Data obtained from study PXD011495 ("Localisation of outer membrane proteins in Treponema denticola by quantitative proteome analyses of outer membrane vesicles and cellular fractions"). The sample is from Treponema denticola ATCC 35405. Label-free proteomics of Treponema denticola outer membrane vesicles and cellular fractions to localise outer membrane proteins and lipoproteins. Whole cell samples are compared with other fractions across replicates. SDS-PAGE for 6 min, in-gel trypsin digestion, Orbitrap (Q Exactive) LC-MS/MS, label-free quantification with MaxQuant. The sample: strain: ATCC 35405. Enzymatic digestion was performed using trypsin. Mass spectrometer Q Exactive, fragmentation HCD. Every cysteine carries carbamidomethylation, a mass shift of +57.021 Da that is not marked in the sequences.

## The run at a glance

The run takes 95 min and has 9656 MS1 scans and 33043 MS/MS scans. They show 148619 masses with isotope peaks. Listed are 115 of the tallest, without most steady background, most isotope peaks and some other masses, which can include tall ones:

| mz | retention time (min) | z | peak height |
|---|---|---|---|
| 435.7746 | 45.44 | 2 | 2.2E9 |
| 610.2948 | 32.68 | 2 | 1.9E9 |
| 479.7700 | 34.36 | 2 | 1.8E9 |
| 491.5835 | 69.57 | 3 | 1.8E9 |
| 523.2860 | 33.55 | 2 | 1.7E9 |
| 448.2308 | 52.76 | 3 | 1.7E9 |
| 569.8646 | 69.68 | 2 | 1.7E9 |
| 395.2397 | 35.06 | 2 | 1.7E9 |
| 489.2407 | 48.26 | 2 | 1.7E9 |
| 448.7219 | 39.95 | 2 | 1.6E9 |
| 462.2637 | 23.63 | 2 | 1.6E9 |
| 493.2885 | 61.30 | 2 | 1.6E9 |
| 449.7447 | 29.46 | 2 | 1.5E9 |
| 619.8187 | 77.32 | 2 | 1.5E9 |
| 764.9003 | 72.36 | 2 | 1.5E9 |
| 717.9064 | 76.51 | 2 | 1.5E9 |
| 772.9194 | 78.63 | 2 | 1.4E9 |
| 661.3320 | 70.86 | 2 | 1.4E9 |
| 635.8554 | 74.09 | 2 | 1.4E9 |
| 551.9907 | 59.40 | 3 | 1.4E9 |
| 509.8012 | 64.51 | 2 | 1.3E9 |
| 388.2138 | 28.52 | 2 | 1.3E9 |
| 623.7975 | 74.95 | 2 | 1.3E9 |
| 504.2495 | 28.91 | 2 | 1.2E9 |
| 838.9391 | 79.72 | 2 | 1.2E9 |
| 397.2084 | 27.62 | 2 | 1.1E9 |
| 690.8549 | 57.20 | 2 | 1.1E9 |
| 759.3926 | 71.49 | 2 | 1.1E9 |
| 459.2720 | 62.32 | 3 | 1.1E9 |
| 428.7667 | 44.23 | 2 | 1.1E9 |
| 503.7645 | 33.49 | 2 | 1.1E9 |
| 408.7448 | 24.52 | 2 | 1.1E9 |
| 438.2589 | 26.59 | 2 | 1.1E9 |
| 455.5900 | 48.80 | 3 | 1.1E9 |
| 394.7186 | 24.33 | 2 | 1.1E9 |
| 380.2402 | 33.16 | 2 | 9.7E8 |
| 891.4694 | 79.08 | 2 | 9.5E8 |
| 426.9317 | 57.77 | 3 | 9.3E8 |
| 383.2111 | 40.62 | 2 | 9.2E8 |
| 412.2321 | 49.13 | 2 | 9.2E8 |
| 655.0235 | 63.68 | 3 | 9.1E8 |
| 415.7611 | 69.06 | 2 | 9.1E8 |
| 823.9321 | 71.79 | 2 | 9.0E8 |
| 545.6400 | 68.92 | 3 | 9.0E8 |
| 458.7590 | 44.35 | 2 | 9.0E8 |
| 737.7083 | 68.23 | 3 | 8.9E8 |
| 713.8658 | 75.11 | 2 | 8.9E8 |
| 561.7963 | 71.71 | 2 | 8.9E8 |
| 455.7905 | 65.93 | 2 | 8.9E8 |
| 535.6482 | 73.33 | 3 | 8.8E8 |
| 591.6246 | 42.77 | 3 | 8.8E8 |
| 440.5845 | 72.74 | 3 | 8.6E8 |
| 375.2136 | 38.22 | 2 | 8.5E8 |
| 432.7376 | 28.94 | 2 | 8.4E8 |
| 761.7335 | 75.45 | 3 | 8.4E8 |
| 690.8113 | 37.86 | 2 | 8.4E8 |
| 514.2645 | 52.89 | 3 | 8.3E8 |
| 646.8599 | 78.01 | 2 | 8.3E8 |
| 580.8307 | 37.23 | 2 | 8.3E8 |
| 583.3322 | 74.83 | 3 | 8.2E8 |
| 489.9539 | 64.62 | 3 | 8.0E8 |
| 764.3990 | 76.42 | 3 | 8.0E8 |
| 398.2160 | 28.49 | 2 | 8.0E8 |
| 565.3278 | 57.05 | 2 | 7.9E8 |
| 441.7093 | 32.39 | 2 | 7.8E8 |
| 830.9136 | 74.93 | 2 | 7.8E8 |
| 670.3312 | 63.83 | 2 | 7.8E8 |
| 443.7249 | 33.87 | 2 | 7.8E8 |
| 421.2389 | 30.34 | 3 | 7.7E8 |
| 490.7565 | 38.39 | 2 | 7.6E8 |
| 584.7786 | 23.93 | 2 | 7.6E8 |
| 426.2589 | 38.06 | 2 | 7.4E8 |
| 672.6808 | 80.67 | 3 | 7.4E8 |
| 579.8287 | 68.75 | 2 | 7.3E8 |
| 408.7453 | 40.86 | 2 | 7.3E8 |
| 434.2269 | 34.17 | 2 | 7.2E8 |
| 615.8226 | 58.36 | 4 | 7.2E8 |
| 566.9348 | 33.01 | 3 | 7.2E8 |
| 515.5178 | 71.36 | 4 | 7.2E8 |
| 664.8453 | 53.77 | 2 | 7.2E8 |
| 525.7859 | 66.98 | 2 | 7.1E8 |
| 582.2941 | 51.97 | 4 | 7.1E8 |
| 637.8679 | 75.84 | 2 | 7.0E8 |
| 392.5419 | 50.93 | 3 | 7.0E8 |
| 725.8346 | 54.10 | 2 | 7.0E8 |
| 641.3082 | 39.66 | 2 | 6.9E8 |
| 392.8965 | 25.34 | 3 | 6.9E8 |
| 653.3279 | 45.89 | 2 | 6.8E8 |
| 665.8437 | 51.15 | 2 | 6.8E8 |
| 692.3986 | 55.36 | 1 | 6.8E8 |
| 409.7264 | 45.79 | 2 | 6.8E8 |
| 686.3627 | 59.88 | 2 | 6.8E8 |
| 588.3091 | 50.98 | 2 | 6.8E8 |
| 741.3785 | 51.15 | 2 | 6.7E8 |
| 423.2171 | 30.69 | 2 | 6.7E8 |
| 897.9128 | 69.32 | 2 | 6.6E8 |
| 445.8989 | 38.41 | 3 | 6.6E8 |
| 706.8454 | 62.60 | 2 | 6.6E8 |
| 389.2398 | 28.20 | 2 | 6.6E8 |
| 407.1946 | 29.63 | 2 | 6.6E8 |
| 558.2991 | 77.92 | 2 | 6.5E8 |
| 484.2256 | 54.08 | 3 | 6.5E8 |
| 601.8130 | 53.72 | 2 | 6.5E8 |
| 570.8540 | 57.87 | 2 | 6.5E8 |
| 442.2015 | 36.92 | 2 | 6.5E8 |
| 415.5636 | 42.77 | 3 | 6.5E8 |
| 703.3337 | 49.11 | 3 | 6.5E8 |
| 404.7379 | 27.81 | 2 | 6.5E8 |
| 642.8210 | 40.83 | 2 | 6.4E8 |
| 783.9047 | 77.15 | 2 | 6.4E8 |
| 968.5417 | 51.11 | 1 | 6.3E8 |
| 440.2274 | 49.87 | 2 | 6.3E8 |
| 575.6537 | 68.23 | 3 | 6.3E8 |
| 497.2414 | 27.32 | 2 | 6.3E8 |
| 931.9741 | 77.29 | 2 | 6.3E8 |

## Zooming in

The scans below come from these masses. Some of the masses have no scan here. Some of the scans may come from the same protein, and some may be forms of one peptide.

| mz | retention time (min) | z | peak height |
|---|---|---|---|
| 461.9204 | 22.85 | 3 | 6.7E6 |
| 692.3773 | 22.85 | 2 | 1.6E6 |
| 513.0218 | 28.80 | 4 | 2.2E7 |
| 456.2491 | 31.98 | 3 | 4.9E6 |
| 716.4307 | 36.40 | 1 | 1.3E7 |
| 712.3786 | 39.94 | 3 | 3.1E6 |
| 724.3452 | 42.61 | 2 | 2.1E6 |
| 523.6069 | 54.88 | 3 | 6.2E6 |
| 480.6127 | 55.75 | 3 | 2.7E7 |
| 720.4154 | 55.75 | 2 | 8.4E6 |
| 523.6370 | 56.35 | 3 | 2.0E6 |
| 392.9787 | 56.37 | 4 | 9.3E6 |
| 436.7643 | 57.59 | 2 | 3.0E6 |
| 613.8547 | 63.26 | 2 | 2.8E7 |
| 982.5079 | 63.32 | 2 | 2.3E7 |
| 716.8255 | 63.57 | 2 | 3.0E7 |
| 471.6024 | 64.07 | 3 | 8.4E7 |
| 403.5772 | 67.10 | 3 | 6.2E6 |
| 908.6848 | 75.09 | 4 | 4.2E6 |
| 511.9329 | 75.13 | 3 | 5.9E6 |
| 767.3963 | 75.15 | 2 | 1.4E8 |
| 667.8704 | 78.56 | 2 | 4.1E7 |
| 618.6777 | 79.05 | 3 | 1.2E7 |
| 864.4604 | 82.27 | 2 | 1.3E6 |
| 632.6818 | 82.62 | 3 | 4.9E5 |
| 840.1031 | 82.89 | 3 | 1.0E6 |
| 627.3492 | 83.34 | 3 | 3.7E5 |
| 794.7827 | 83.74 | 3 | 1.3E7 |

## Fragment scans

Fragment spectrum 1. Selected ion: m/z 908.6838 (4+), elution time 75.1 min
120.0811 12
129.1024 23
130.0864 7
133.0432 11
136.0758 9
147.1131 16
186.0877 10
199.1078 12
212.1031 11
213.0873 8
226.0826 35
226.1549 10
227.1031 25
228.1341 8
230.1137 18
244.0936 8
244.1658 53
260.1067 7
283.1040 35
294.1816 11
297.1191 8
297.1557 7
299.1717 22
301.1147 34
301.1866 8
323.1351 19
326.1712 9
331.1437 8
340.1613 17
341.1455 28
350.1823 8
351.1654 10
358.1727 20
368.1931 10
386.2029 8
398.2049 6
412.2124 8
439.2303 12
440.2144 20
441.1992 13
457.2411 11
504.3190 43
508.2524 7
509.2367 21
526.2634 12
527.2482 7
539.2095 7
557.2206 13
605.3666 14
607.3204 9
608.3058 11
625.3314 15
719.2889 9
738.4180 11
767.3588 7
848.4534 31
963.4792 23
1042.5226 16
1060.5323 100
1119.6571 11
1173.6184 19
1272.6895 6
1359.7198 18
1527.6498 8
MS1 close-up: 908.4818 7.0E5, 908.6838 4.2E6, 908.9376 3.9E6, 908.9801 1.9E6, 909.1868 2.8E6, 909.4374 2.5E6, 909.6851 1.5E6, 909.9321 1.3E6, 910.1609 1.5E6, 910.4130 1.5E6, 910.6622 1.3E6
Top hit: unknown
A peptide near this m/z would explain some peaks: QTQVSVLPDGGETPLFK, charge 2, m/z 908.48; its peaks: y1+ 147.1131, b2+ 230.1137, y2+ 294.1816, b3+ 358.1727, b4+ 457.2411, y4+ 504.3190, y5+ 605.3666, y8+ 848.4534, y9+ 963.4792, y10+ 1060.5323, y11+ 1173.6184, y12+ 1272.6895, y13+ 1359.7198

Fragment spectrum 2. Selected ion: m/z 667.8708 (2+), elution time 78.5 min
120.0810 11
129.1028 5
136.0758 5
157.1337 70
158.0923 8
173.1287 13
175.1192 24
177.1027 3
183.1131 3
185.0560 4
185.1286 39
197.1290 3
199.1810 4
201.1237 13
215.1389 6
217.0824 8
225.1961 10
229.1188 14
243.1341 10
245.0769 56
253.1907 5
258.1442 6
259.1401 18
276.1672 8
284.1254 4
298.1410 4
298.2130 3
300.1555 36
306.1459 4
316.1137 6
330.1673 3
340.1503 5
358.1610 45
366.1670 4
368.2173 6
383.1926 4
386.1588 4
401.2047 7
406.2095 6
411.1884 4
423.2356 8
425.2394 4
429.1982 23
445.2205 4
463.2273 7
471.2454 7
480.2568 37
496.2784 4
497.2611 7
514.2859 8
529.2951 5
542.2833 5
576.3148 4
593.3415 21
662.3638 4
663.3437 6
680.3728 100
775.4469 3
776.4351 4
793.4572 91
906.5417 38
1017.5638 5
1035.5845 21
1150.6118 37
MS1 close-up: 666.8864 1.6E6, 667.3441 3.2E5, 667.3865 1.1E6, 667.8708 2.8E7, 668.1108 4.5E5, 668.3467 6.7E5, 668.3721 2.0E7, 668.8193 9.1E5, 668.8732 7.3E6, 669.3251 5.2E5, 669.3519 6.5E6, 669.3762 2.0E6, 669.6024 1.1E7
Top hit: ALDELISLGFTR, 99%
Protein: PF03932 family protein CutC (cutC, Q73KH5)
Peak assignments:
175.1192 y1+ +R
276.1672 y2+ +T
423.2356 y3+ +F
480.2568 y4+ +G
593.3415 y5+ +L
680.3728 y6+ +S
793.4572 y7+ +I
906.5417 y8+ +L
1035.5845 y9+ +E
1150.6118 y10+ +D
185.1286 b2+ +AL
300.1555 b3+ +D
429.1982 b4+ +E
542.2833 b5+ +L
158.0923 y1-NH3+
259.1401 y2-NH3+
406.2095 y3-NH3+
463.2273 y4-NH3+
576.3148 y5-NH3+
662.3638 y6-H2O+
663.3437 y6-NH3+
775.4469 y7-H2O+
776.4351 y7-NH3+
411.1884 b4-H2O+
157.1337 a2+
401.2047 a4+
514.2859 a5+
173.1287 IS-CO internal
183.1131 IS-H2O internal
201.1237 IS internal
215.1389 EL-CO internal
217.0824 DE-CO internal
229.1188 LD internal
243.1341 EL internal
245.0769 DE internal
258.1442 SLG internal
306.1459 GFT internal
340.1503 LDE-H2O internal
358.1610 LDE internal
471.2454 LDEL internal
120.0810 imm F

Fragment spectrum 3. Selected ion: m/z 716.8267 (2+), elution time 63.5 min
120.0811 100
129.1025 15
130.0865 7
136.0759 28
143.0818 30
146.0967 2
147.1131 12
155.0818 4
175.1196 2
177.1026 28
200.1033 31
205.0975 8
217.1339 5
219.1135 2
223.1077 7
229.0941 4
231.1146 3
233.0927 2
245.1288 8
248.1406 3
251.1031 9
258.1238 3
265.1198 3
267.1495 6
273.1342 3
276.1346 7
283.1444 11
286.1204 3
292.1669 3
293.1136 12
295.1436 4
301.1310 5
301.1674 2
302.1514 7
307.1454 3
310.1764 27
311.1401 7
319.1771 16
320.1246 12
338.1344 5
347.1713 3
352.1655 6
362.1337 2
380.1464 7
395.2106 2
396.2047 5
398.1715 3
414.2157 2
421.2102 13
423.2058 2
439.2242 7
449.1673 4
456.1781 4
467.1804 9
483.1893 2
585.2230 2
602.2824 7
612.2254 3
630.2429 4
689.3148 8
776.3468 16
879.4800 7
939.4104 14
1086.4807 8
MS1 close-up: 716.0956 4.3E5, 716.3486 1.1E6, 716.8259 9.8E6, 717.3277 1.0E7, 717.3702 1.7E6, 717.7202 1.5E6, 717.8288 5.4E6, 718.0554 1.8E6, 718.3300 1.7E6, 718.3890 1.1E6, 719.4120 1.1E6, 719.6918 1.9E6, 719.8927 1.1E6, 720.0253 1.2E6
Top hit: AAGFFYSSYEYK, 99%
Protein: PF03932 family protein CutC (cutC, Q73KH5)
Peak assignments:
147.1131 y1+ +K
310.1764 y2+ +Y
439.2242 y3+ +E
602.2824 y4+ +Y
689.3148 y5+ +S
776.3468 y6+ +S
939.4104 y7+ +Y
1086.4807 y8+ +F
143.0818 b2+ +AA
200.1033 b3+ +G
347.1713 b4+ +F
129.1025 y1-H2O+
130.0865 y1-NH3+
292.1669 y2-H2O+
421.2102 y3-H2O+
319.1771 a4+
177.1026 GF-CO internal
205.0975 GF internal
223.1077 YS-CO internal
233.0927 YS-H2O internal
251.1031 YS internal
265.1198 YE-CO internal
267.1495 FF-CO internal
276.1346 AGF internal
283.1444 FY-CO internal
293.1136 YE internal
295.1436 FF internal
311.1401 FY internal
320.1246 YSS-H2O internal
338.1344 YSS internal
352.1655 GFF internal
362.1337 SYE-H2O internal
380.1464 SYE internal
398.1715 FYS internal
423.2058 AGFF internal
456.1781 YEY internal
467.1804 SSYE internal
120.0811 imm F
136.0759 imm Y

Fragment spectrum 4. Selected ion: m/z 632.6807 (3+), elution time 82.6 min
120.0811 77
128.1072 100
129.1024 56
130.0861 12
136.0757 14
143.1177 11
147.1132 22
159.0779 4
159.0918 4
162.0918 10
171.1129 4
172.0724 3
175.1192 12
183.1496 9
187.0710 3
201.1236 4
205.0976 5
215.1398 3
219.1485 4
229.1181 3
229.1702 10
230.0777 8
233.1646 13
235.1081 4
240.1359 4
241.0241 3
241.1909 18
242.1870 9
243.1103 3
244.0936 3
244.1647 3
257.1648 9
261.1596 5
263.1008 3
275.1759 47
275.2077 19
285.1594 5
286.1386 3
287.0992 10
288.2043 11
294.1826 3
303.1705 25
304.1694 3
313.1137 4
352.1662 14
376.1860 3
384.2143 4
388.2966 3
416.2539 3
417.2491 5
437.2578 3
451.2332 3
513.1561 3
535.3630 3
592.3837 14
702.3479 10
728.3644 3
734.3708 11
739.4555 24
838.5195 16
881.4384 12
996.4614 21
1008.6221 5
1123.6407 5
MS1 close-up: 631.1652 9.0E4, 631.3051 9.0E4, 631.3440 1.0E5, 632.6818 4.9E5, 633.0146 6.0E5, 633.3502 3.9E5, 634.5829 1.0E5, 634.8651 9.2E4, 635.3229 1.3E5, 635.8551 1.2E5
Top hit: (ac)-LFIDNGADGLVFGFLKK, 85%
Protein: PF03932 family protein CutC (cutC, Q73KH5)
Peak assignments:
147.1132 y1+ +K
275.2077 y2+ +K
388.2966 y3+ +L
535.3630 y4+ +F
592.3837 y5+ +G
739.4555 y6+ +F
838.5195 y7+ +V
1008.6221 y9+ +GL
1123.6407 y10+ +D
303.1705 b2+ +(ac)-LF
416.2539 b3+ +I
702.3479 b6+ +DNG
129.1024 y1-H2O+
130.0861 y1-NH3+
285.1594 b2-H2O+
128.1072 a1+
275.1759 a2+
143.1177 GL-CO internal
159.0779 AD-CO internal
171.1129 GL internal
172.0724 NG internal
187.0710 AD internal
201.1236 ID-CO internal
205.0976 FG internal
229.1181 ID internal
230.0777 DN internal
233.1646 FI-CO internal
242.1870 LK internal
243.1103 NGA internal
244.0936 GAD internal
261.1596 FI internal
286.1386 DGL internal
287.0992 DNG internal
352.1662 FGF internal
376.1860 FID internal
417.2491 GLVF internal
451.2332 VFGF internal
120.0811 imm F

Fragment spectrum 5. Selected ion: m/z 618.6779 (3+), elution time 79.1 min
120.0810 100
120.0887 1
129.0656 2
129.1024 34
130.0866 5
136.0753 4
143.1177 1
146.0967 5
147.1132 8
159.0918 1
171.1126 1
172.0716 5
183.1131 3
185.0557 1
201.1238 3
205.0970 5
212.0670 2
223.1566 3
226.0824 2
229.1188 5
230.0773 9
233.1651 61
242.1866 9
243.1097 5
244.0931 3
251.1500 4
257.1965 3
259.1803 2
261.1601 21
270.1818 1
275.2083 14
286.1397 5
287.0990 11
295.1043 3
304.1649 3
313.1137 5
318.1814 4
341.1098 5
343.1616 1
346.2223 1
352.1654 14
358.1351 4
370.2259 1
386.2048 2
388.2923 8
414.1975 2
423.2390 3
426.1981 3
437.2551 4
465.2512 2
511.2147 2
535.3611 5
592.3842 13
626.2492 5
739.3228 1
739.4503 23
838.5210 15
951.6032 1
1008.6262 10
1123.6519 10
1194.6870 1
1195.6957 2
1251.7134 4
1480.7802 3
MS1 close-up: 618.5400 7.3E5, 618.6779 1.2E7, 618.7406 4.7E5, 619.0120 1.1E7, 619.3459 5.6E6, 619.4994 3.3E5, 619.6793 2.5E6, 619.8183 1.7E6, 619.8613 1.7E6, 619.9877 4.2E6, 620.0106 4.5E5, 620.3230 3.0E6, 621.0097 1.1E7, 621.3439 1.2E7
Relative to scan 4, the neutral mass is about 42.01 Da lighter. Recurring here: scan 4's y2+, y3+, y4+, y5+, y6+, y7+, y9+ and y10+. Moved by the same mass: that scan's b2+ to 261.1601.
Top hit: LFIDNGADGLVFGFLKK, 99%
Protein: PF03932 family protein CutC (cutC, Q73KH5)
Peak assignments:
147.1132 y1+ +K
275.2083 y2+ +K
388.2923 y3+ +L
535.3611 y4+ +F
592.3842 y5+ +G
739.4503 y6+ +F
370.2259 y6++
838.5210 y7+ +V
951.6032 y8+ +L
1008.6262 y9+ +G
1123.6519 y10+ +D
1194.6870 y11+ +A
1251.7134 y12+ +G
1480.7802 y14+ +DN
261.1601 b2+ +LF
129.1024 y1-H2O+
130.0866 y1-NH3+
257.1965 y2-H2O+
233.1651 a2+
129.0656 GA internal
143.1177 GL-CO internal
171.1126 GL internal
172.0716 NG internal
201.1238 ID-CO internal
205.0970 FG internal
229.1188 ID internal
230.0773 DN internal
242.1866 LK internal
243.1097 NGA internal
244.0931 GAD internal
270.1818 GLV internal
286.1397 DGL internal
287.0990 DNG internal
304.1649 VFG internal
318.1814 GFL internal
343.1616 IDN internal
352.1654 FGF internal
358.1351 DNGA internal
465.2512 FGFL internal
120.0810 imm F
1195.6957 y11+ M+1

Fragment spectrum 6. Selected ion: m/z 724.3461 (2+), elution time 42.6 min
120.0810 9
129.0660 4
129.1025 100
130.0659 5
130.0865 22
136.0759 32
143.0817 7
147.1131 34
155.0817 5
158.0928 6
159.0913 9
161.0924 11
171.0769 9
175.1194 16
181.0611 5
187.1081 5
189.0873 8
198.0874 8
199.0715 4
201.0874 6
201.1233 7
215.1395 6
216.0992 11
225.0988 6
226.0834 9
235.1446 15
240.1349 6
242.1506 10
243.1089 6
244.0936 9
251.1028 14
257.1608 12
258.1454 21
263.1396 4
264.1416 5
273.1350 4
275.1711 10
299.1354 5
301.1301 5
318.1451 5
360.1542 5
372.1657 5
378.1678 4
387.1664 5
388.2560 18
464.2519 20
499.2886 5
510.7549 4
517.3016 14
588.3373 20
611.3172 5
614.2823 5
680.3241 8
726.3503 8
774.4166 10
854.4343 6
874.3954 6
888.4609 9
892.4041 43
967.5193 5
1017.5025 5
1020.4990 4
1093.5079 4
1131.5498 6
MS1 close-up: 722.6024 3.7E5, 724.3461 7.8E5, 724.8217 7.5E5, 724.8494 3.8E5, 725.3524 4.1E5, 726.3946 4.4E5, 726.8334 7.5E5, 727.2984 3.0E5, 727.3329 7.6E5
Top hit: TSQNENWAELQK, 99%
Protein: Uncharacterized protein (TDE_2611, Q73JG4)
Peak assignments:
147.1131 y1+ +K
275.1711 y2+ +Q
388.2560 y3+ +L
517.3016 y4+ +E
588.3373 y5+ +A
774.4166 y6+ +W
888.4609 y7+ +N
1017.5025 y8+ +E
1131.5498 y9+ +N
189.0873 b2+ +TS
129.1025 y1-H2O+
130.0865 y1-NH3+
257.1608 y2-H2O+
258.1454 y2-NH3+
499.2886 y4-H2O+
171.0769 b2-H2O+
299.1354 b3-H2O+
161.0924 a2+
372.1657 NWA internal
387.1664 WAE internal
159.0913 imm W

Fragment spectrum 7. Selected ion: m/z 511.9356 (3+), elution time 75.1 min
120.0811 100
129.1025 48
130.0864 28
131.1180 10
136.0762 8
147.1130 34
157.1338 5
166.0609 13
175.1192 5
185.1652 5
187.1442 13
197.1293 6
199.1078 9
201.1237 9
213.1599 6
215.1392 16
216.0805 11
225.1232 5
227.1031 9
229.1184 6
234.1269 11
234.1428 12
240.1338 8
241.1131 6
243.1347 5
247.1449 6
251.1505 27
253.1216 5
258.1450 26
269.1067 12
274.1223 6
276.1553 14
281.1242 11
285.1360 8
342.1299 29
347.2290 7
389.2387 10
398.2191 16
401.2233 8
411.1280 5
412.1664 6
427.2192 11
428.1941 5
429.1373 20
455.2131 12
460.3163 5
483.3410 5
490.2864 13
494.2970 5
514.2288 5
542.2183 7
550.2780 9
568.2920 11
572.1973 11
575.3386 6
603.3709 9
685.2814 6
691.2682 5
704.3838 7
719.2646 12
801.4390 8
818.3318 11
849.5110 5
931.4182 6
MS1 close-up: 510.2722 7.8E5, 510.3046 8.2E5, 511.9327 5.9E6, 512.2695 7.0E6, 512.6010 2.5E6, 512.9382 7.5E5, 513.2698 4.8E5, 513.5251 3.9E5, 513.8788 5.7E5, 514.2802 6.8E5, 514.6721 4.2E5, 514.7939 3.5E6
Top hit: IHFSTFPEDILSK, 99%
Protein: Uncharacterized protein (TDE_2611, Q73JG4)
Peak assignments:
147.1130 y1+ +K
234.1428 y2+ +S
347.2290 y3+ +L
460.3163 y4+ +I
575.3386 y5+ +D
704.3838 y6+ +E
801.4390 y7+ +P
401.2233 y7++
251.1505 b2+ +IH
398.2191 b3+ +F
129.1025 y1-H2O+
130.0864 y1-NH3+
234.1269 b4-H2O++
568.2920 b5-H2O+
342.1299 PED internal
455.2131 PEDI internal
120.0811 imm F

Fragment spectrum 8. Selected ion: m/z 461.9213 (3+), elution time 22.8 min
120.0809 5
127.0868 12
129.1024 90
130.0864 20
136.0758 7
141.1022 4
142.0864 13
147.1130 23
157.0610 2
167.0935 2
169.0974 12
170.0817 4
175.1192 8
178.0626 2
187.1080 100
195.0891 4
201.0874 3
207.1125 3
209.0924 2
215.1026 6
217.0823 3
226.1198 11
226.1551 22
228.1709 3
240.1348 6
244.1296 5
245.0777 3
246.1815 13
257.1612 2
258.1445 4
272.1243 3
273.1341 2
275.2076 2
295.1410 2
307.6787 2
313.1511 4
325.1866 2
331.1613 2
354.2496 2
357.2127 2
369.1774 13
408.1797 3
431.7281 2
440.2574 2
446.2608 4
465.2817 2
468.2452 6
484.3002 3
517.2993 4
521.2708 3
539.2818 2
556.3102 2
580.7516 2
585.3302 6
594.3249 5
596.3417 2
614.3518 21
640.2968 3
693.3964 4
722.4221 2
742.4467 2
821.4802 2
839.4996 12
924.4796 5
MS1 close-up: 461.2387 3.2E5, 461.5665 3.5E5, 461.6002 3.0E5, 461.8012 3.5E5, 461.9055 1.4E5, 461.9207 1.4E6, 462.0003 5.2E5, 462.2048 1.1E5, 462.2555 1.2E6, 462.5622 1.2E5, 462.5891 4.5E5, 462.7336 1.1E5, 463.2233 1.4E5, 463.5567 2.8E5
Top hit: DVSDKPKPAAEVK, 99%
Protein: Uncharacterized protein (TDE_2611, Q73JG4)
Peak assignments:
147.1130 y1+ +K
246.1815 y2+ +V
446.2608 y4+ +AE
517.2993 y5+ +A
614.3518 y6+ +P
307.6787 y6++
742.4467 y7+ +K
839.4996 y8+ +P
484.3002 y9++ +K
585.3302 y11++ +SD
215.1026 b2+ +DV
273.1341 b5++ +SDK
129.1024 y1-H2O+
130.0864 y1-NH3+
228.1709 y2-H2O+
357.2127 y3-H2O+
596.3417 y6-H2O+
187.1080 a2+
141.1022 PA-CO internal
169.0974 PA internal
201.0874 AE internal
226.1551 KP internal
240.1348 PAA internal
244.1296 DK internal
272.1243 AAE internal
313.1511 SDK-H2O internal
331.1613 SDK internal
354.2496 KPK internal
369.1774 PAAE internal
465.2817 PKPAA internal
468.2452 PAAEV internal
594.3249 PKPAAE internal

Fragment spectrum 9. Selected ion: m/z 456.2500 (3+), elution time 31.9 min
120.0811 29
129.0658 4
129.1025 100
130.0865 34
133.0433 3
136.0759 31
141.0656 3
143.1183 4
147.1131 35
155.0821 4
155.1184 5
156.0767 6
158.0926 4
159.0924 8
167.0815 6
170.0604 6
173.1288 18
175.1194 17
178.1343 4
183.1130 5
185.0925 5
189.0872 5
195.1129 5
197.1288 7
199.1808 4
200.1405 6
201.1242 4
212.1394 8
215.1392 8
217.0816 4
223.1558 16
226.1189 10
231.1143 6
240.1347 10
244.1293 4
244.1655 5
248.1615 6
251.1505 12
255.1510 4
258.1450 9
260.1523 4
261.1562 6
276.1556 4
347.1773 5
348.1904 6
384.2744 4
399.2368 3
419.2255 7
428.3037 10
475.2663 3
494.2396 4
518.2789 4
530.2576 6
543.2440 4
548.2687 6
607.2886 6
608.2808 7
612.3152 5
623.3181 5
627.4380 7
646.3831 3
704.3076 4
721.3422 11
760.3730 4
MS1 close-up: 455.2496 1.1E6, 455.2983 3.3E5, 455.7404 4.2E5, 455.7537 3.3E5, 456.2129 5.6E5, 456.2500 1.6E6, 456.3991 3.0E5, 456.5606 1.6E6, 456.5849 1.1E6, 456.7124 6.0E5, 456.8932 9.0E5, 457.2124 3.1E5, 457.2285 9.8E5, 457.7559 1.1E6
Top hit: HINENLKEIEK, 99%
Protein: Uncharacterized protein (TDE_2611, Q73JG4)
Peak assignments:
147.1131 y1+ +K
276.1556 y2+ +E
518.2789 y4+ +EI
646.3831 y5+ +K
251.1505 b2+ +HI
494.2396 b4+ +NE
608.2808 b5+ +N
129.1025 y1-H2O+
130.0865 y1-NH3+
258.1450 y2-H2O+
223.1558 a2+

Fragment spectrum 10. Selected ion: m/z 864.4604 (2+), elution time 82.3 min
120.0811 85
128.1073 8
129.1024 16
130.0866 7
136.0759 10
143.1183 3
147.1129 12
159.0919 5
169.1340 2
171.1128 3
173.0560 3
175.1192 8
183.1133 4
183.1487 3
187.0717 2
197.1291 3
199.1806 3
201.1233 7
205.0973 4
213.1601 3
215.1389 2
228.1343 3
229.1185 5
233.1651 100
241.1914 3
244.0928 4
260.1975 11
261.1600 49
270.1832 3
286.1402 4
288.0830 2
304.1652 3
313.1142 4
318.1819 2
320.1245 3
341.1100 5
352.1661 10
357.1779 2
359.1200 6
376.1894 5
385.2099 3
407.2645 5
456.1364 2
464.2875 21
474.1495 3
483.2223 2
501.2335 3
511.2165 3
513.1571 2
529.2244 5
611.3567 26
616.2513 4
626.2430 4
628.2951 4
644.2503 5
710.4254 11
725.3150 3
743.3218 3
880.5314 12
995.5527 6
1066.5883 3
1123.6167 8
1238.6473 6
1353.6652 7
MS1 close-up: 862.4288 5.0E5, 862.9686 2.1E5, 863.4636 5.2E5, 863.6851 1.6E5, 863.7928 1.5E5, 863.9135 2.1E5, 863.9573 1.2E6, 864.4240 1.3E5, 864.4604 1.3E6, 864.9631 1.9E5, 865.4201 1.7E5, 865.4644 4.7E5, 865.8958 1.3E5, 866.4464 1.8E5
Top hit: LFIDN(deam)GADGLVFGFLK via the M+1 peak, 90%
Protein: PF03932 family protein CutC (cutC, Q73KH5)
Peak assignments:
147.1129 y1+ +K
260.1975 y2+ +L
407.2645 y3+ +F
464.2875 y4+ +G
611.3567 y5+ +F
710.4254 y6+ +V
880.5314 y8+ +GL
995.5527 y9+ +D
1066.5883 y10+ +A
1123.6167 y11+ +G
1238.6473 y12+ +N(deam)
1353.6652 y13+ +D
261.1600 b2+ +LF
129.1024 y1-H2O+
130.0866 y1-NH3+
233.1651 a2+
143.1183 GL-CO internal
171.1128 GL internal
173.0560 N(deam)G internal
187.0717 AD internal
201.1233 ID-CO internal
205.0973 FG internal
213.1601 LV internal
229.1185 ID internal
244.0928 N(deam)GA internal
270.1832 GLV internal
286.1402 DGL internal
288.0830 DN(deam)G internal
304.1652 VFG internal
318.1819 GFL internal
352.1661 FGF internal
357.1779 ADGL internal
359.1200 DN(deam)GA internal
376.1894 FID internal
385.2099 DGLV internal
120.0811 imm F

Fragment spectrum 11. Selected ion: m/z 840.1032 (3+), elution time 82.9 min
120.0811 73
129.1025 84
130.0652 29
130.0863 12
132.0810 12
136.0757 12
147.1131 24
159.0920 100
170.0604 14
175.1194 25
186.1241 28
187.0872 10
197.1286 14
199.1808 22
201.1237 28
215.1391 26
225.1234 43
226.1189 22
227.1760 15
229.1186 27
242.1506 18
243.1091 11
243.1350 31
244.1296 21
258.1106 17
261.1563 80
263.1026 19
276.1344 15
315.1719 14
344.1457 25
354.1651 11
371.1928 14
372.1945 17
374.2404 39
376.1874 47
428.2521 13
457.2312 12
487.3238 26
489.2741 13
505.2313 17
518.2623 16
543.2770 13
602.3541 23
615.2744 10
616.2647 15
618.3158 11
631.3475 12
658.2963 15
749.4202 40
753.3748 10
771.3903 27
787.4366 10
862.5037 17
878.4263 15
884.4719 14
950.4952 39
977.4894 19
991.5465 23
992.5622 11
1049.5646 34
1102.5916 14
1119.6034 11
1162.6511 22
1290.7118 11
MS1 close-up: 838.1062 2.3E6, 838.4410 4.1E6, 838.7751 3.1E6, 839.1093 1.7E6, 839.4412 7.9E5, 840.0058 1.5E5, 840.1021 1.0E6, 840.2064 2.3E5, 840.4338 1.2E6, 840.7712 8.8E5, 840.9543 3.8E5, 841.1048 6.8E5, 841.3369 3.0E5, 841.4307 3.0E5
Top hit: GKEIDDLLQNSWQEIFDIINK, 99%
Protein: Uncharacterized protein (TDE_2611, Q73JG4)
Peak assignments:
147.1131 y1+ +K
261.1563 y2+ +N
374.2404 y3+ +I
487.3238 y4+ +I
602.3541 y5+ +D
749.4202 y6+ +F
862.5037 y7+ +I
991.5465 y8+ +E
1119.6034 y9+ +Q
186.1241 b2+ +GK
428.2521 b4+ +EI
543.2770 b5+ +D
771.3903 b7+ +DL
884.4719 b8+ +L
129.1025 y1-H2O+
130.0863 y1-NH3+
244.1296 y2-NH3+
753.3748 b7-H2O+
199.1808 LL-CO internal
201.1237 ID-CO internal
215.1391 EI-CO internal
225.1234 EI-H2O internal
227.1760 LL internal
229.1186 ID internal
242.1506 LQ internal
243.1091 QN internal
243.1350 EI internal
258.1106 QE internal
263.1026 FD internal
344.1457 IDD internal
371.1928 QEI internal
376.1874 IFD internal
457.2312 IDDL internal
489.2741 IFDI internal
505.2313 EIFD internal
518.2623 QEIF internal
120.0811 imm F
159.0920 imm W

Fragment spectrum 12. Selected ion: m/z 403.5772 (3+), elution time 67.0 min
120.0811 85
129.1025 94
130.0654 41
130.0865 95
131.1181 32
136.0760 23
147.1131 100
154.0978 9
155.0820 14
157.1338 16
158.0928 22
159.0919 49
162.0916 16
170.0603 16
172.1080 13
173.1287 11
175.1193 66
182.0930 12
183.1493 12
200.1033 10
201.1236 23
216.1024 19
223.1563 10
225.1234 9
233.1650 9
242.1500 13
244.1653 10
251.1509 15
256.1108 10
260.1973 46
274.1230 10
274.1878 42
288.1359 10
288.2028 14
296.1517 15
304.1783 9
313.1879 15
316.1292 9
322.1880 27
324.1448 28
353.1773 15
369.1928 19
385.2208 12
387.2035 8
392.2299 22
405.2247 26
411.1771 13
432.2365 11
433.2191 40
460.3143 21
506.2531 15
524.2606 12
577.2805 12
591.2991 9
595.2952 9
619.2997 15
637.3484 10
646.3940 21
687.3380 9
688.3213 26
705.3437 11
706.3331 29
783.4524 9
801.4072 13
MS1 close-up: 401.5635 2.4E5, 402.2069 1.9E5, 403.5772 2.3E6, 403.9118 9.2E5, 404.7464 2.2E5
Top hit: IQALHWSILK, 99%
Protein: Uncharacterized protein (TDE_2611, Q73JG4)
Peak assignments:
147.1131 y1+ +K
260.1973 y2+ +L
460.3143 y4+ +SI
646.3940 y5+ +W
783.4524 y6+ +H
392.2299 y6++
242.1500 b2+ +IQ
313.1879 b3+ +A
129.1025 y1-H2O+
130.0865 y1-NH3+
225.1234 b2-NH3+
322.1880 ALH internal
369.1928 WSI-H2O internal
387.2035 WSI internal
411.1771 HWS internal
524.2606 LHWS internal
159.0919 imm W

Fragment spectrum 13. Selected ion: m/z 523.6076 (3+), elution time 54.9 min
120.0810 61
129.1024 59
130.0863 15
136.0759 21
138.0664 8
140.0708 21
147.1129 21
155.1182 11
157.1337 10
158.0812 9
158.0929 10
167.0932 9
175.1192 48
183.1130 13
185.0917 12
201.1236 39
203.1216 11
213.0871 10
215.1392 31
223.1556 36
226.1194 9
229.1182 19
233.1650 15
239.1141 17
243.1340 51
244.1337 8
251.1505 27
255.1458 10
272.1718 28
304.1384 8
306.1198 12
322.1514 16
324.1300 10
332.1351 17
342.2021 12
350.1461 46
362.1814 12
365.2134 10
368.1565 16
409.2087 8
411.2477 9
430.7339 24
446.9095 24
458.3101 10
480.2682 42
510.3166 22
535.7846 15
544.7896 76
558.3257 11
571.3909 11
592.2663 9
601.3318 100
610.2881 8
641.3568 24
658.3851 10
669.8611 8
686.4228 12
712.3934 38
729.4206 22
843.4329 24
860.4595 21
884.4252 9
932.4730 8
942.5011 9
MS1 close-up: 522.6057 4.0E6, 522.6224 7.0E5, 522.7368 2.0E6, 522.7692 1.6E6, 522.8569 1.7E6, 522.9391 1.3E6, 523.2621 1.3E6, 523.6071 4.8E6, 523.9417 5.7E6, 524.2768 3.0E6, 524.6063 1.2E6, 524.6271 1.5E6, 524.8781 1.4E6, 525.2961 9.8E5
Top hit: ETHLEVMAMVRPR, 99%
Protein: PF03932 family protein CutC (cutC, Q73KH5)
Peak assignments:
175.1192 y1+ +R
272.1718 y2+ +P
658.3851 y5+ +MVR
729.4206 y6+ +A
365.2134 y6++
860.4595 y7+ +M
430.7339 y7++
480.2682 y8++ +V
544.7896 y9++ +E
601.3318 y10++ +L
669.8611 y11++ +H
446.9095 y11+++
368.1565 b3+ +ETH
610.2881 b5+ +LE
158.0929 y1-NH3+
255.1458 y2-NH3+
411.2477 y3-NH3+
510.3166 y4-NH3+
641.3568 y5-NH3+
712.3934 y6-NH3+
843.4329 y7-NH3+
942.5011 y8-NH3+
535.7846 y9-H2O++
213.0871 b2-H2O+
350.1461 b3-H2O+
201.1236 EV-CO internal
215.1392 LE-CO internal
223.1556 HL-CO internal
229.1182 EV internal
239.1141 TH internal
243.1340 LE internal
251.1505 HL internal
342.2021 LEV internal

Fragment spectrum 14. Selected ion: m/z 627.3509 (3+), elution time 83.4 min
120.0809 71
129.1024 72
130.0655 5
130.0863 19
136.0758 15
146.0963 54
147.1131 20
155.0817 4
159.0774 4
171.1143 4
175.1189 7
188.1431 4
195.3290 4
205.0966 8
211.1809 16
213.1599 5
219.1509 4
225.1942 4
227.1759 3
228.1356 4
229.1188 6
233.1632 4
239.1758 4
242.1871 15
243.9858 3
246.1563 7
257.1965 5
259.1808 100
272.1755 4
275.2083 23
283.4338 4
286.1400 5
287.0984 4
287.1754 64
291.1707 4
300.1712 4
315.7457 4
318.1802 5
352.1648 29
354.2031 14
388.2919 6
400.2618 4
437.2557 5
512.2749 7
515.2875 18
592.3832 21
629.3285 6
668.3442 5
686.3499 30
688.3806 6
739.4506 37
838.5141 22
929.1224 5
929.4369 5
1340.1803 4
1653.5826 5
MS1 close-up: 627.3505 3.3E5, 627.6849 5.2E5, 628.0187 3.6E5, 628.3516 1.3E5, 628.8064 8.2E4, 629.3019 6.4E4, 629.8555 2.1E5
Compared with scan 5, this peptide measures about 26.02 Da heavier. The peaks in common include that scan's y1+, y2+, y3+, y5+, y6+ and y7+. Moved by the same mass: scan 5's b2+ to 287.1754.
Top hit: (+26)-LFIDNGADGLVFGFLKK, 90%
Protein: PF03932 family protein CutC (cutC, Q73KH5)
Peak assignments:
147.1131 y1+ +K
275.2083 y2+ +K
388.2919 y3+ +L
592.3832 y5+ +GF
739.4506 y6+ +F
838.5141 y7+ +V
287.1754 b2+ +(+26)-LF
400.2618 b3+ +I
515.2875 b4+ +D
629.3285 b5+ +N
686.3499 b6+ +G
929.4369 b9+ +ADG
129.1024 y1-H2O+
130.0863 y1-NH3+
257.1965 y2-H2O+
668.3442 b6-H2O+
259.1808 a2+
171.1143 GL internal
205.0966 FG internal
213.1599 LV internal
229.1188 ID internal
242.1871 LK internal
286.1400 DGL internal
287.0984 DNG internal
318.1802 GFL internal
352.1648 FGF internal
120.0809 imm F

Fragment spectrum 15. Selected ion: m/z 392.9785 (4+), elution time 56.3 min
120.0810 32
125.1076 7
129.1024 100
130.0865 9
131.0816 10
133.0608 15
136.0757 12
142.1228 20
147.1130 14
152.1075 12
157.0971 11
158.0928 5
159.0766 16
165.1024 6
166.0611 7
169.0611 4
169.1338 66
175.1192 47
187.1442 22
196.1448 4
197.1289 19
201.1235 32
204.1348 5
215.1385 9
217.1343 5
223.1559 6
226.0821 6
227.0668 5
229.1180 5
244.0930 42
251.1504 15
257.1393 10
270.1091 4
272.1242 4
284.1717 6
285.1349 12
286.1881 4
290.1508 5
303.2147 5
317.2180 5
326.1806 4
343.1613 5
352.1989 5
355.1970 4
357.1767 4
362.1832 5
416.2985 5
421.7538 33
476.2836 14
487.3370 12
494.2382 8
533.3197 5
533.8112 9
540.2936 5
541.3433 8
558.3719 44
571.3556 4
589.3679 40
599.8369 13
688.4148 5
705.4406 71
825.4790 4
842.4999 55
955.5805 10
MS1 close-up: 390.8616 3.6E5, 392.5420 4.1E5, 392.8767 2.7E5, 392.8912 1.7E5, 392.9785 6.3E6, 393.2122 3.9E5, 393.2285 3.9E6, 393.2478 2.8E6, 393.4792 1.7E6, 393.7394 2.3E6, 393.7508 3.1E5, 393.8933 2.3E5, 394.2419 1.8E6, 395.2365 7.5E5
Top hit: LTGVDQIHFAALKR, 99%
Protein: PF03932 family protein CutC (cutC, Q73KH5)
Peak assignments:
175.1192 y1+ +R
303.2147 y2+ +K
416.2985 y3+ +L
487.3370 y4+ +A
558.3719 y5+ +A
705.4406 y6+ +F
842.4999 y7+ +H
421.7538 y7++
955.5805 y8+ +I
599.8369 y10++ +DQ
215.1385 b2+ +LT
158.0928 y1-NH3+
286.1881 y2-NH3+
541.3433 y5-NH3+
688.4148 y6-NH3+
825.4790 y7-NH3+
533.8112 y9-NH3++
197.1289 b2-H2O+
187.1442 a2+
129.1024 GV-CO internal
131.0816 TG-CO internal
157.0971 GV internal
159.0766 TG internal
223.1559 IH-CO internal
244.0930 DQ internal
251.1504 IH internal
257.1393 HF-CO internal
272.1242 GVD internal
285.1349 HF internal
290.1508 FAA internal
343.1613 VDQ internal
357.1767 DQI internal
494.2382 DQIH internal
120.0810 imm F

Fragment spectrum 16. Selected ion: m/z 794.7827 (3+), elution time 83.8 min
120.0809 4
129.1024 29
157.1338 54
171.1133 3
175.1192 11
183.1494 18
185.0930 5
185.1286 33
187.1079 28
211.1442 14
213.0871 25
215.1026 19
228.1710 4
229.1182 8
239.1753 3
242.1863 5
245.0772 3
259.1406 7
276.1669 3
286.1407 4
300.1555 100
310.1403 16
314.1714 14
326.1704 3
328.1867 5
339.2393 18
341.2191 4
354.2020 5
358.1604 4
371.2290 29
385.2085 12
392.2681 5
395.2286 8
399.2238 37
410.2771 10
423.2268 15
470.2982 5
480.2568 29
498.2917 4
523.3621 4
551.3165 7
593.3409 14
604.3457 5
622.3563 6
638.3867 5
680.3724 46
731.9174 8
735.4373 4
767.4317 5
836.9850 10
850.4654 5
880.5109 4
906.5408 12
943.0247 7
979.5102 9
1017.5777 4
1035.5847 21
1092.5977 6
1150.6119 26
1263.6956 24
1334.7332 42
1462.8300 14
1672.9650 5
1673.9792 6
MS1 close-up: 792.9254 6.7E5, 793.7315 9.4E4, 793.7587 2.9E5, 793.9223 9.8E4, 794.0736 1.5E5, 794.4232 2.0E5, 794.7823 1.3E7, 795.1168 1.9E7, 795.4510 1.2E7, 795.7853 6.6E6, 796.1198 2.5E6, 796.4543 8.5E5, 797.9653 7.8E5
Relative to scan 2, this peptide measures about 1047.60 Da heavier. Recurring here: scan 2's y1+, y2+, y4+, y5+, y6+, y8+, y9+ and y10+.
Top hit: AIDVVPDPLKALDELISLGFTR, 99%
Protein: PF03932 family protein CutC (cutC, Q73KH5)
Peak assignments:
175.1192 y1+ +R
276.1669 y2+ +T
480.2568 y4+ +GF
593.3409 y5+ +L
680.3724 y6+ +S
906.5408 y8+ +LI
1035.5847 y9+ +E
1150.6119 y10+ +D
1263.6956 y11+ +L
1334.7332 y12+ +A
1462.8300 y13+ +K
731.9174 y13++
1672.9650 y15+ +PL
836.9850 y15++
943.0247 y17++ +PD
185.1286 b2+ +AI
300.1555 b3+ +D
399.2238 b4+ +V
498.2917 b5+ +V
259.1406 y2-NH3+
1017.5777 y9-H2O+
551.3165 b11-H2O++
157.1338 a2+
371.2290 a4+
470.2982 a5+
171.1133 LG internal
183.1494 PL-CO internal
185.0930 PD-CO internal
187.1079 DV-CO internal
211.1442 PL internal
213.0871 PD internal
215.1026 DV internal
229.1182 ID internal
242.1863 LK internal
245.0772 DE internal
310.1403 PDP internal
314.1714 DVV internal
326.1704 DPL internal
328.1867 IDV internal
339.2393 PLK internal
358.1604 LDE internal
410.2771 PLKA internal
423.2268 PDPL internal
523.3621 PLKAL internal
622.3563 PDPLKA internal
638.3867 PLKALD internal
120.0809 imm F
1673.9792 y15+ M+1

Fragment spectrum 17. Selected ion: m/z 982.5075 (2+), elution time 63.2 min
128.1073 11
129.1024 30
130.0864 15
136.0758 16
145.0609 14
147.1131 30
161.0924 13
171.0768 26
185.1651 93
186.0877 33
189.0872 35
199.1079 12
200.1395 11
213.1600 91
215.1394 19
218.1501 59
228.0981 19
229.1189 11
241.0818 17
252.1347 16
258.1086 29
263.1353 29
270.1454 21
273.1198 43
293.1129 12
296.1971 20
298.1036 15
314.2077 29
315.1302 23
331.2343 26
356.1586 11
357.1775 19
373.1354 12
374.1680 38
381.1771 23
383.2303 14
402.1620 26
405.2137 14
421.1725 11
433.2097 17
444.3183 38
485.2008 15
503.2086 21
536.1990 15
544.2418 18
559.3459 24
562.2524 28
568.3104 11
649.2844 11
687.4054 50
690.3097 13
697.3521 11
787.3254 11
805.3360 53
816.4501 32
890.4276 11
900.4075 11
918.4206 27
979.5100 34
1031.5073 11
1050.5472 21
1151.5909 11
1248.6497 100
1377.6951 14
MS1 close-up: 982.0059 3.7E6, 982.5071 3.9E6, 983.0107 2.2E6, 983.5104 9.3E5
Top hit: VLTSGQEPTAYEGADLIAK via the M+1 peak, 99%
Protein: PF03932 family protein CutC (cutC, Q73KH5)
Peak assignments:
147.1131 y1+ +K
218.1501 y2+ +A
331.2343 y3+ +I
444.3183 y4+ +L
559.3459 y5+ +D
687.4054 y7+ +GA
816.4501 y8+ +E
979.5100 y9+ +Y
1050.5472 y10+ +A
1151.5909 y11+ +T
1248.6497 y12+ +P
1377.6951 y13+ +E
213.1600 b2+ +VL
314.2077 b3+ +T
129.1024 y1-H2O+
130.0864 y1-NH3+
200.1395 y2-H2O+
296.1971 b3-H2O+
383.2303 b4-H2O+
568.3104 b6-H2O+
697.3521 b7-H2O+
185.1651 a2+
145.0609 SG internal
161.0924 TS-CO internal
171.0768 TS-H2O internal
186.0877 GQ internal
189.0872 TS internal
199.1079 PT internal
215.1394 LT internal
229.1189 DL internal
252.1347 PTA-H2O internal
258.1086 QE internal
270.1454 PTA internal
273.1198 SGQ internal
293.1129 YE internal
315.1302 GQE internal
357.1775 GADL internal
373.1354 EGAD internal
374.1680 TSGQ internal
402.1620 SGQE internal
421.1725 AYEG internal
433.2097 PTAY internal
562.2524 PTAYE internal
136.0758 imm Y

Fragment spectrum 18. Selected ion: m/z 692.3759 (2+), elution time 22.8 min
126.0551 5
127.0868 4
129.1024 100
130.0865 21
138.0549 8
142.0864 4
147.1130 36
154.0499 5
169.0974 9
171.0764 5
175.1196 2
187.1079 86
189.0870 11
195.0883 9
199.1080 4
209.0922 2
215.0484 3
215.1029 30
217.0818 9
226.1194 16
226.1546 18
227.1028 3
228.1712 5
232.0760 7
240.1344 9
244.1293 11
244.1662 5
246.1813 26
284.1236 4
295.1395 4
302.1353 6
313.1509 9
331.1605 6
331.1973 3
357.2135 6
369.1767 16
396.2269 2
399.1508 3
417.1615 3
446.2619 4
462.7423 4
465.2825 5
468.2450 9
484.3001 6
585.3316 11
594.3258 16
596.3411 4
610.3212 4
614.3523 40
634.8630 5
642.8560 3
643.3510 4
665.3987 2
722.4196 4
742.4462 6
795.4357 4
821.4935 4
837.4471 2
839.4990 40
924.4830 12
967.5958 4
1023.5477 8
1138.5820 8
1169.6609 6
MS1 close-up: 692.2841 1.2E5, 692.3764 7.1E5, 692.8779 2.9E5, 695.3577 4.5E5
Same neutral mass as scan 8, in a different charge state and at about the same time. Shared peaks include scan 8's y1+, y2+, y4+, y6+, y7+, y8+, y9++ and y11++.
Top hit: DVSDKPKPAAEVK, 99%
Protein: Uncharacterized protein (TDE_2611, Q73JG4)
Peak assignments:
147.1130 y1+ +K
246.1813 y2+ +V
446.2619 y4+ +AE
614.3523 y6+ +PA
742.4462 y7+ +K
839.4990 y8+ +P
967.5958 y9+ +K
484.3001 y9++
1169.6609 y11+ +SD
585.3316 y11++
634.8630 y12++ +V
215.1029 b2+ +DV
302.1353 b3+ +S
417.1615 b4+ +D
1138.5820 b11+
129.1024 y1-H2O+
130.0865 y1-NH3+
228.1712 y2-H2O+
357.2135 y3-H2O+
596.3411 y6-H2O+
821.4935 y8-H2O+
284.1236 b3-H2O+
399.1508 b4-H2O+
610.3212 b12-H2O++
187.1079 a2+
169.0974 PA internal
226.1546 KP internal
240.1344 PAA internal
244.1293 DK internal
313.1509 SDK-H2O internal
331.1605 SDK internal
369.1767 PAAE internal
465.2825 PKPAA internal
468.2450 PAAEV internal
594.3258 PKPAAE internal

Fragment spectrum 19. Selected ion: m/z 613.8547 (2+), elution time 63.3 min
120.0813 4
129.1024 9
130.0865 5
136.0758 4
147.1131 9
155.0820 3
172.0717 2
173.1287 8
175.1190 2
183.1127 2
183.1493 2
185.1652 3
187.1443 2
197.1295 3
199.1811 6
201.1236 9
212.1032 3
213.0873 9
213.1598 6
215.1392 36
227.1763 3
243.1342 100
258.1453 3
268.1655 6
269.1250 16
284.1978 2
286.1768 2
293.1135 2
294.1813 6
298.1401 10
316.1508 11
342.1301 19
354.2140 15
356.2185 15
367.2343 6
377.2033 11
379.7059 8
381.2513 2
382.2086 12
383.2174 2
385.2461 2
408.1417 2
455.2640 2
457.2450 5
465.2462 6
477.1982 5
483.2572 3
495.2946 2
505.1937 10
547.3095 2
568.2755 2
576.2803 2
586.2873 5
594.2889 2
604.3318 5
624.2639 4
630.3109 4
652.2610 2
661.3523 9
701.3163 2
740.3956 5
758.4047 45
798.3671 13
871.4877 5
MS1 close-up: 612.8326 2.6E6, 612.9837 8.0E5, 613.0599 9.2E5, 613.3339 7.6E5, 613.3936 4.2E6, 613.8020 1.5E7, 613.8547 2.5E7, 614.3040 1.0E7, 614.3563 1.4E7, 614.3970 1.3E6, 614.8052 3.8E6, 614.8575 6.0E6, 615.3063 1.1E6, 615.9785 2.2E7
Top hit: IEILPGGGITEK, 99%
Protein: PF03932 family protein CutC (cutC, Q73KH5)
Peak assignments:
147.1131 y1+ +K
377.2033 y3+ +TE
547.3095 y5+ +GI
604.3318 y6+ +G
661.3523 y7+ +G
758.4047 y8+ +P
379.7059 y8++
871.4877 y9+ +L
243.1342 b2+ +IE
356.2185 b3+ +I
129.1024 y1-H2O+
130.0865 y1-NH3+
258.1453 y2-H2O+
740.3956 y8-H2O+
215.1392 a2+
155.0820 PG internal
172.0717 GGG internal
199.1811 IL-CO internal
212.1032 PGG internal
227.1763 IL internal
268.1655 LPG internal
269.1250 PGGG internal
381.2513 ILPG internal
382.2086 PGGGI internal
483.2572 PGGGIT internal
Probable co-eluting peptide: ISDIPDEYFK, charge 2, m/z 613.80; its peaks: b2+ 201.1236, y2+ 294.1813, b3+ 316.1508, y3+ 457.2450, y4+ 586.2873, y5+ 701.3163, y6+ 798.3671

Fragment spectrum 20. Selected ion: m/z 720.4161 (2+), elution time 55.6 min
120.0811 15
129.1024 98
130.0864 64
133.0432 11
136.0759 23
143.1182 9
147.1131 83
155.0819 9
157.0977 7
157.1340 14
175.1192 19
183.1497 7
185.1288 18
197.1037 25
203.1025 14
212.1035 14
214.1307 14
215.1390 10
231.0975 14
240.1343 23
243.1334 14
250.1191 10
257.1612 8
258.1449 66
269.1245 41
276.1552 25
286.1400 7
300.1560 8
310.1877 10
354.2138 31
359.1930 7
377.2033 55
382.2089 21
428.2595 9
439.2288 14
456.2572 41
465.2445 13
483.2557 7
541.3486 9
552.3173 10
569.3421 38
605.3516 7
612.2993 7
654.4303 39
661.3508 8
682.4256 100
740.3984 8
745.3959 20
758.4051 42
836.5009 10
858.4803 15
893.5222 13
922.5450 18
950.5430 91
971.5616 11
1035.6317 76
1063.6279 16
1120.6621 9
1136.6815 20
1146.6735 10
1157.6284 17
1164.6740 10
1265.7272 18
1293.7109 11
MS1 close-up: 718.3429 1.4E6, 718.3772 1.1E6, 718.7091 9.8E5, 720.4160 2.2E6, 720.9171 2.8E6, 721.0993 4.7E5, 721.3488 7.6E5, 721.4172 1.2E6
Against scan 19, the neutral mass is about 213.12 Da heavier. Recurring here: that scan's y1+, y3+, y7+ and y8+. Shifted by that mass: that scan's b2+ to 456.2572 (b4+ here), b3+ to 569.3421 (b5+ here).
Top hit: GRIEILPGGGITEK, 99%
Protein: PF03932 family protein CutC (cutC, Q73KH5)
Peak assignments:
147.1131 y1+ +K
276.1552 y2+ +E
377.2033 y3+ +T
661.3508 y7+
758.4051 y8+ +P
214.1307 b2+ +GR
456.2572 b4+ +IE
569.3421 b5+ +I
682.4256 b6+ +L
836.5009 b8+ +PG
893.5222 b9+ +G
950.5430 b10+ +G
1063.6279 b11+ +I
1164.6740 b12+ +T
1293.7109 b13+ +E
129.1024 y1-H2O+
130.0864 y1-NH3+
258.1449 y2-H2O+
359.1930 y3-H2O+
740.3984 y8-H2O+
197.1037 b2-NH3+
310.1877 b3-NH3+
439.2288 b4-NH3+
552.3173 b5-NH3+
1146.6735 b12-H2O+
428.2595 a4+
541.3486 a5+
654.4303 a6+
922.5450 a10+
1035.6317 a11+
1136.6815 a12+
1265.7272 a13+
155.0819 PG internal
203.1025 TE-CO internal
212.1035 PGG internal
215.1390 IT internal
231.0975 TE internal
243.1334 IE internal
269.1245 PGGG internal
382.2089 PGGGI internal
483.2557 PGGGIT internal

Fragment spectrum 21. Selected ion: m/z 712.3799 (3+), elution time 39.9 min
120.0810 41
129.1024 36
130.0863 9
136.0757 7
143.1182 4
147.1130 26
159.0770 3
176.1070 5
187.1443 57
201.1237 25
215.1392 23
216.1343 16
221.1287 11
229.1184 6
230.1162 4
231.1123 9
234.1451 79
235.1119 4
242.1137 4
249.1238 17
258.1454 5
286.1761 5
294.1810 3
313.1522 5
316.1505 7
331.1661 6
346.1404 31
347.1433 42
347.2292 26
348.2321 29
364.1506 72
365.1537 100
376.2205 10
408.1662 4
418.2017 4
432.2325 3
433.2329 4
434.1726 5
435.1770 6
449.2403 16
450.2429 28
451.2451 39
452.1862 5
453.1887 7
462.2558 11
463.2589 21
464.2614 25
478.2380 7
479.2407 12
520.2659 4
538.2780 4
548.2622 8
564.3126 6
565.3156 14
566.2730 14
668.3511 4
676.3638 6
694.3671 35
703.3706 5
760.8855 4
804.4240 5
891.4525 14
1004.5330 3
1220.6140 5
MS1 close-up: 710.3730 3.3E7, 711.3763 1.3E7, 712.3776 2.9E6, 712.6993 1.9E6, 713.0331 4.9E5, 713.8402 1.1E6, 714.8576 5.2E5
Top hit: unidentified

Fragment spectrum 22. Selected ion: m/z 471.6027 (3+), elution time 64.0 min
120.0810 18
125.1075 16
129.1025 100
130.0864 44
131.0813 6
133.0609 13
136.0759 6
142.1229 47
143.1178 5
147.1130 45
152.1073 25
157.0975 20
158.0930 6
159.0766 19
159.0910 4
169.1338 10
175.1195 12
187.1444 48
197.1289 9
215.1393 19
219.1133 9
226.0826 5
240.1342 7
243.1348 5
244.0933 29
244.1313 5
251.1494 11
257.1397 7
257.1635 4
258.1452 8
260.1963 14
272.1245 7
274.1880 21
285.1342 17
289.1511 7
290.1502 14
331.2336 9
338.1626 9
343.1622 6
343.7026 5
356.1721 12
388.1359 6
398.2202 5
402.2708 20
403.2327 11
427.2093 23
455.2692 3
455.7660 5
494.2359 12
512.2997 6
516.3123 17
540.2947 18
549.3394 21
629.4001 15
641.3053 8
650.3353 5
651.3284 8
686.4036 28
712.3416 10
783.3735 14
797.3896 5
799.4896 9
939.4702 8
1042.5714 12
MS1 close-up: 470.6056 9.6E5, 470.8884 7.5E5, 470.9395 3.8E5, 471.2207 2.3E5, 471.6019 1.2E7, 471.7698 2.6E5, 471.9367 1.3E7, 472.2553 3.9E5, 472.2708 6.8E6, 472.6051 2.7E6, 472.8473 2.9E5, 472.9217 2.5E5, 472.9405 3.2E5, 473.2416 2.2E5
Compared with scan 15, this peptide measures about 156.10 Da lighter. Shared peaks include that scan's b2+. Moved by the same mass: scan 15's y2+ to 147.1130 (y1+ here), y3+ to 260.1963 (y2+ here), y4+ to 331.2336 (y3+ here), y5+ to 402.2708 (y4+ here), y6+ to 549.3394 (y5+ here).
Top hit: LTGVDQIHFAALK, 99%
Protein: PF03932 family protein CutC (cutC, Q73KH5)
Peak assignments:
147.1130 y1+ +K
260.1963 y2+ +L
331.2336 y3+ +A
402.2708 y4+ +A
549.3394 y5+ +F
686.4036 y6+ +H
343.7026 y6++
799.4896 y7+ +I
1042.5714 y9+ +DQ
215.1393 b2+ +LT
129.1025 y1-H2O+
130.0864 y1-NH3+
455.7660 y8-NH3++
197.1289 b2-H2O+
187.1444 a2+
240.1342 TGV-H2O internal
258.1452 TGV internal
272.1245 GVD internal
290.1502 FAA internal
343.1622 VDQ internal
356.1721 HFA internal
398.2202 IHF internal
403.2327 FAAL internal
427.2093 HFAA internal
494.2359 DQIH internal
120.0810 imm F

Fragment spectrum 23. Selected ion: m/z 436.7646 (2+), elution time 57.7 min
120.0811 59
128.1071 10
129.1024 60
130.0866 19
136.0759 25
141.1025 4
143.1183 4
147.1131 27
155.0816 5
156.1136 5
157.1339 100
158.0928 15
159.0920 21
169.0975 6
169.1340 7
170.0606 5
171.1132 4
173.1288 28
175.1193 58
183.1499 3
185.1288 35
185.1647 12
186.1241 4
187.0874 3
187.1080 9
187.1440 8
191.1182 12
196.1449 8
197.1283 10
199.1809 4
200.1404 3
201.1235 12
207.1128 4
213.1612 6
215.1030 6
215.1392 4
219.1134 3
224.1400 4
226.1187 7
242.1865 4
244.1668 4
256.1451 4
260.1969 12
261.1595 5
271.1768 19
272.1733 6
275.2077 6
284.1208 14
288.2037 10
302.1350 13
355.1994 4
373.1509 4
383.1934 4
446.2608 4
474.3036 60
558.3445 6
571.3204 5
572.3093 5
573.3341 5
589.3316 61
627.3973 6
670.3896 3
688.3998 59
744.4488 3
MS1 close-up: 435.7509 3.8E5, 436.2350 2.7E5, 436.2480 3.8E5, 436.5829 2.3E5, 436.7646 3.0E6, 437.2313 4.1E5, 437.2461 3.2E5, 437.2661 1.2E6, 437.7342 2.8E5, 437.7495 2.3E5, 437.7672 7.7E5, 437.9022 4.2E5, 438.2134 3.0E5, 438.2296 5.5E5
Top hit: ALVDSVLR, 99%
Protein: Uncharacterized protein (TDE_2611, Q73JG4)
Peak assignments:
175.1193 y1+ +R
288.2037 y2+ +L
474.3036 y4+ +SV
589.3316 y5+ +D
688.3998 y6+ +V
185.1288 b2+ +AL
158.0928 y1-NH3+
271.1768 y2-NH3+
571.3204 y5-H2O+
572.3093 y5-NH3+
670.3896 y6-H2O+
157.1339 a2+
169.0975 SV-H2O internal
185.1647 LV-CO internal
187.1080 SV internal
213.1612 LV internal
215.1030 VD internal
302.1350 VDS internal

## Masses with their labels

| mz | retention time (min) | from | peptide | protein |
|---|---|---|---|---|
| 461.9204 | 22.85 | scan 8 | DVSDKPKPAAEVK | Uncharacterized protein (Q73JG4) |
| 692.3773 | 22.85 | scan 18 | DVSDKPKPAAEVK | Uncharacterized protein (Q73JG4) |
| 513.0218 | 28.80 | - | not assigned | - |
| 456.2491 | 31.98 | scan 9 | HINENLKEIEK | Uncharacterized protein (Q73JG4) |
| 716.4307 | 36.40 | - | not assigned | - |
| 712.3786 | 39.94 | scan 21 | not assigned | - |
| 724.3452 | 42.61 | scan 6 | TSQNENWAELQK | Uncharacterized protein (Q73JG4) |
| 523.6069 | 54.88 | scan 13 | ETHLEVMAMVRPR | cutC |
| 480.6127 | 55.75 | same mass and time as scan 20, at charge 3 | GRIEILPGGGITEK | cutC |
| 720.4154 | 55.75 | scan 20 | GRIEILPGGGITEK | cutC |
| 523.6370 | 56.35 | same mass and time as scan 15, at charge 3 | LTGVDQIHFAALKR | cutC |
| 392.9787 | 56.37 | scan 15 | LTGVDQIHFAALKR | cutC |
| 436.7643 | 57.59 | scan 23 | ALVDSVLR | Uncharacterized protein (Q73JG4) |
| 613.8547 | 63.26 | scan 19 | IEILPGGGITEK | cutC |
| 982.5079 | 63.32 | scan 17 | VLTSGQEPTAYEGADLIAK via the M+1 peak | cutC |
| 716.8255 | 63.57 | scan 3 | AAGFFYSSYEYK | cutC |
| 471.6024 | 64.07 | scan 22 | LTGVDQIHFAALK | cutC |
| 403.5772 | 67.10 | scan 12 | IQALHWSILK | Uncharacterized protein (Q73JG4) |
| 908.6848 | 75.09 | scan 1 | not assigned | - |
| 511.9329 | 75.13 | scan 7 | IHFSTFPEDILSK | Uncharacterized protein (Q73JG4) |
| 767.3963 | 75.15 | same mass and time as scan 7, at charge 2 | IHFSTFPEDILSK | Uncharacterized protein (Q73JG4) |
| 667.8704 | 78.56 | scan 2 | ALDELISLGFTR | cutC |
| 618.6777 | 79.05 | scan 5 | LFIDNGADGLVFGFLKK | cutC |
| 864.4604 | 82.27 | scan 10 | LFIDN(deam)GADGLVFGFLK via the M+1 peak | cutC |
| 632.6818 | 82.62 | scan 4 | (ac)-LFIDNGADGLVFGFLKK | cutC |
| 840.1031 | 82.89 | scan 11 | GKEIDDLLQNSWQEIFDIINK | Uncharacterized protein (Q73JG4) |
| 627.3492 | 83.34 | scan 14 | (+26)-LFIDNGADGLVFGFLKK | cutC |
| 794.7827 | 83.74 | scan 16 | AIDVVPDPLKALDELISLGFTR | cutC |

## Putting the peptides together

- Scans 2, 3, 4, 5, 10, 13, 14, 15, 16, 17, 19, 20 and 22: 11 peptides of PF03932 family protein CutC (cutC, Q73KH5). These scans cover residues 51-75, 83-99, 125-165, 172-185 and 193-206 of its 246 residues.
- Scans 6, 7, 8, 9, 11, 12, 18 and 23: 7 peptides of Uncharacterized protein (TDE_2611, Q73JG4). These scans cover residues 45-55, 120-132, 327-336, 341-352, 378-398, 430-442 and 732-739 of its 739 residues.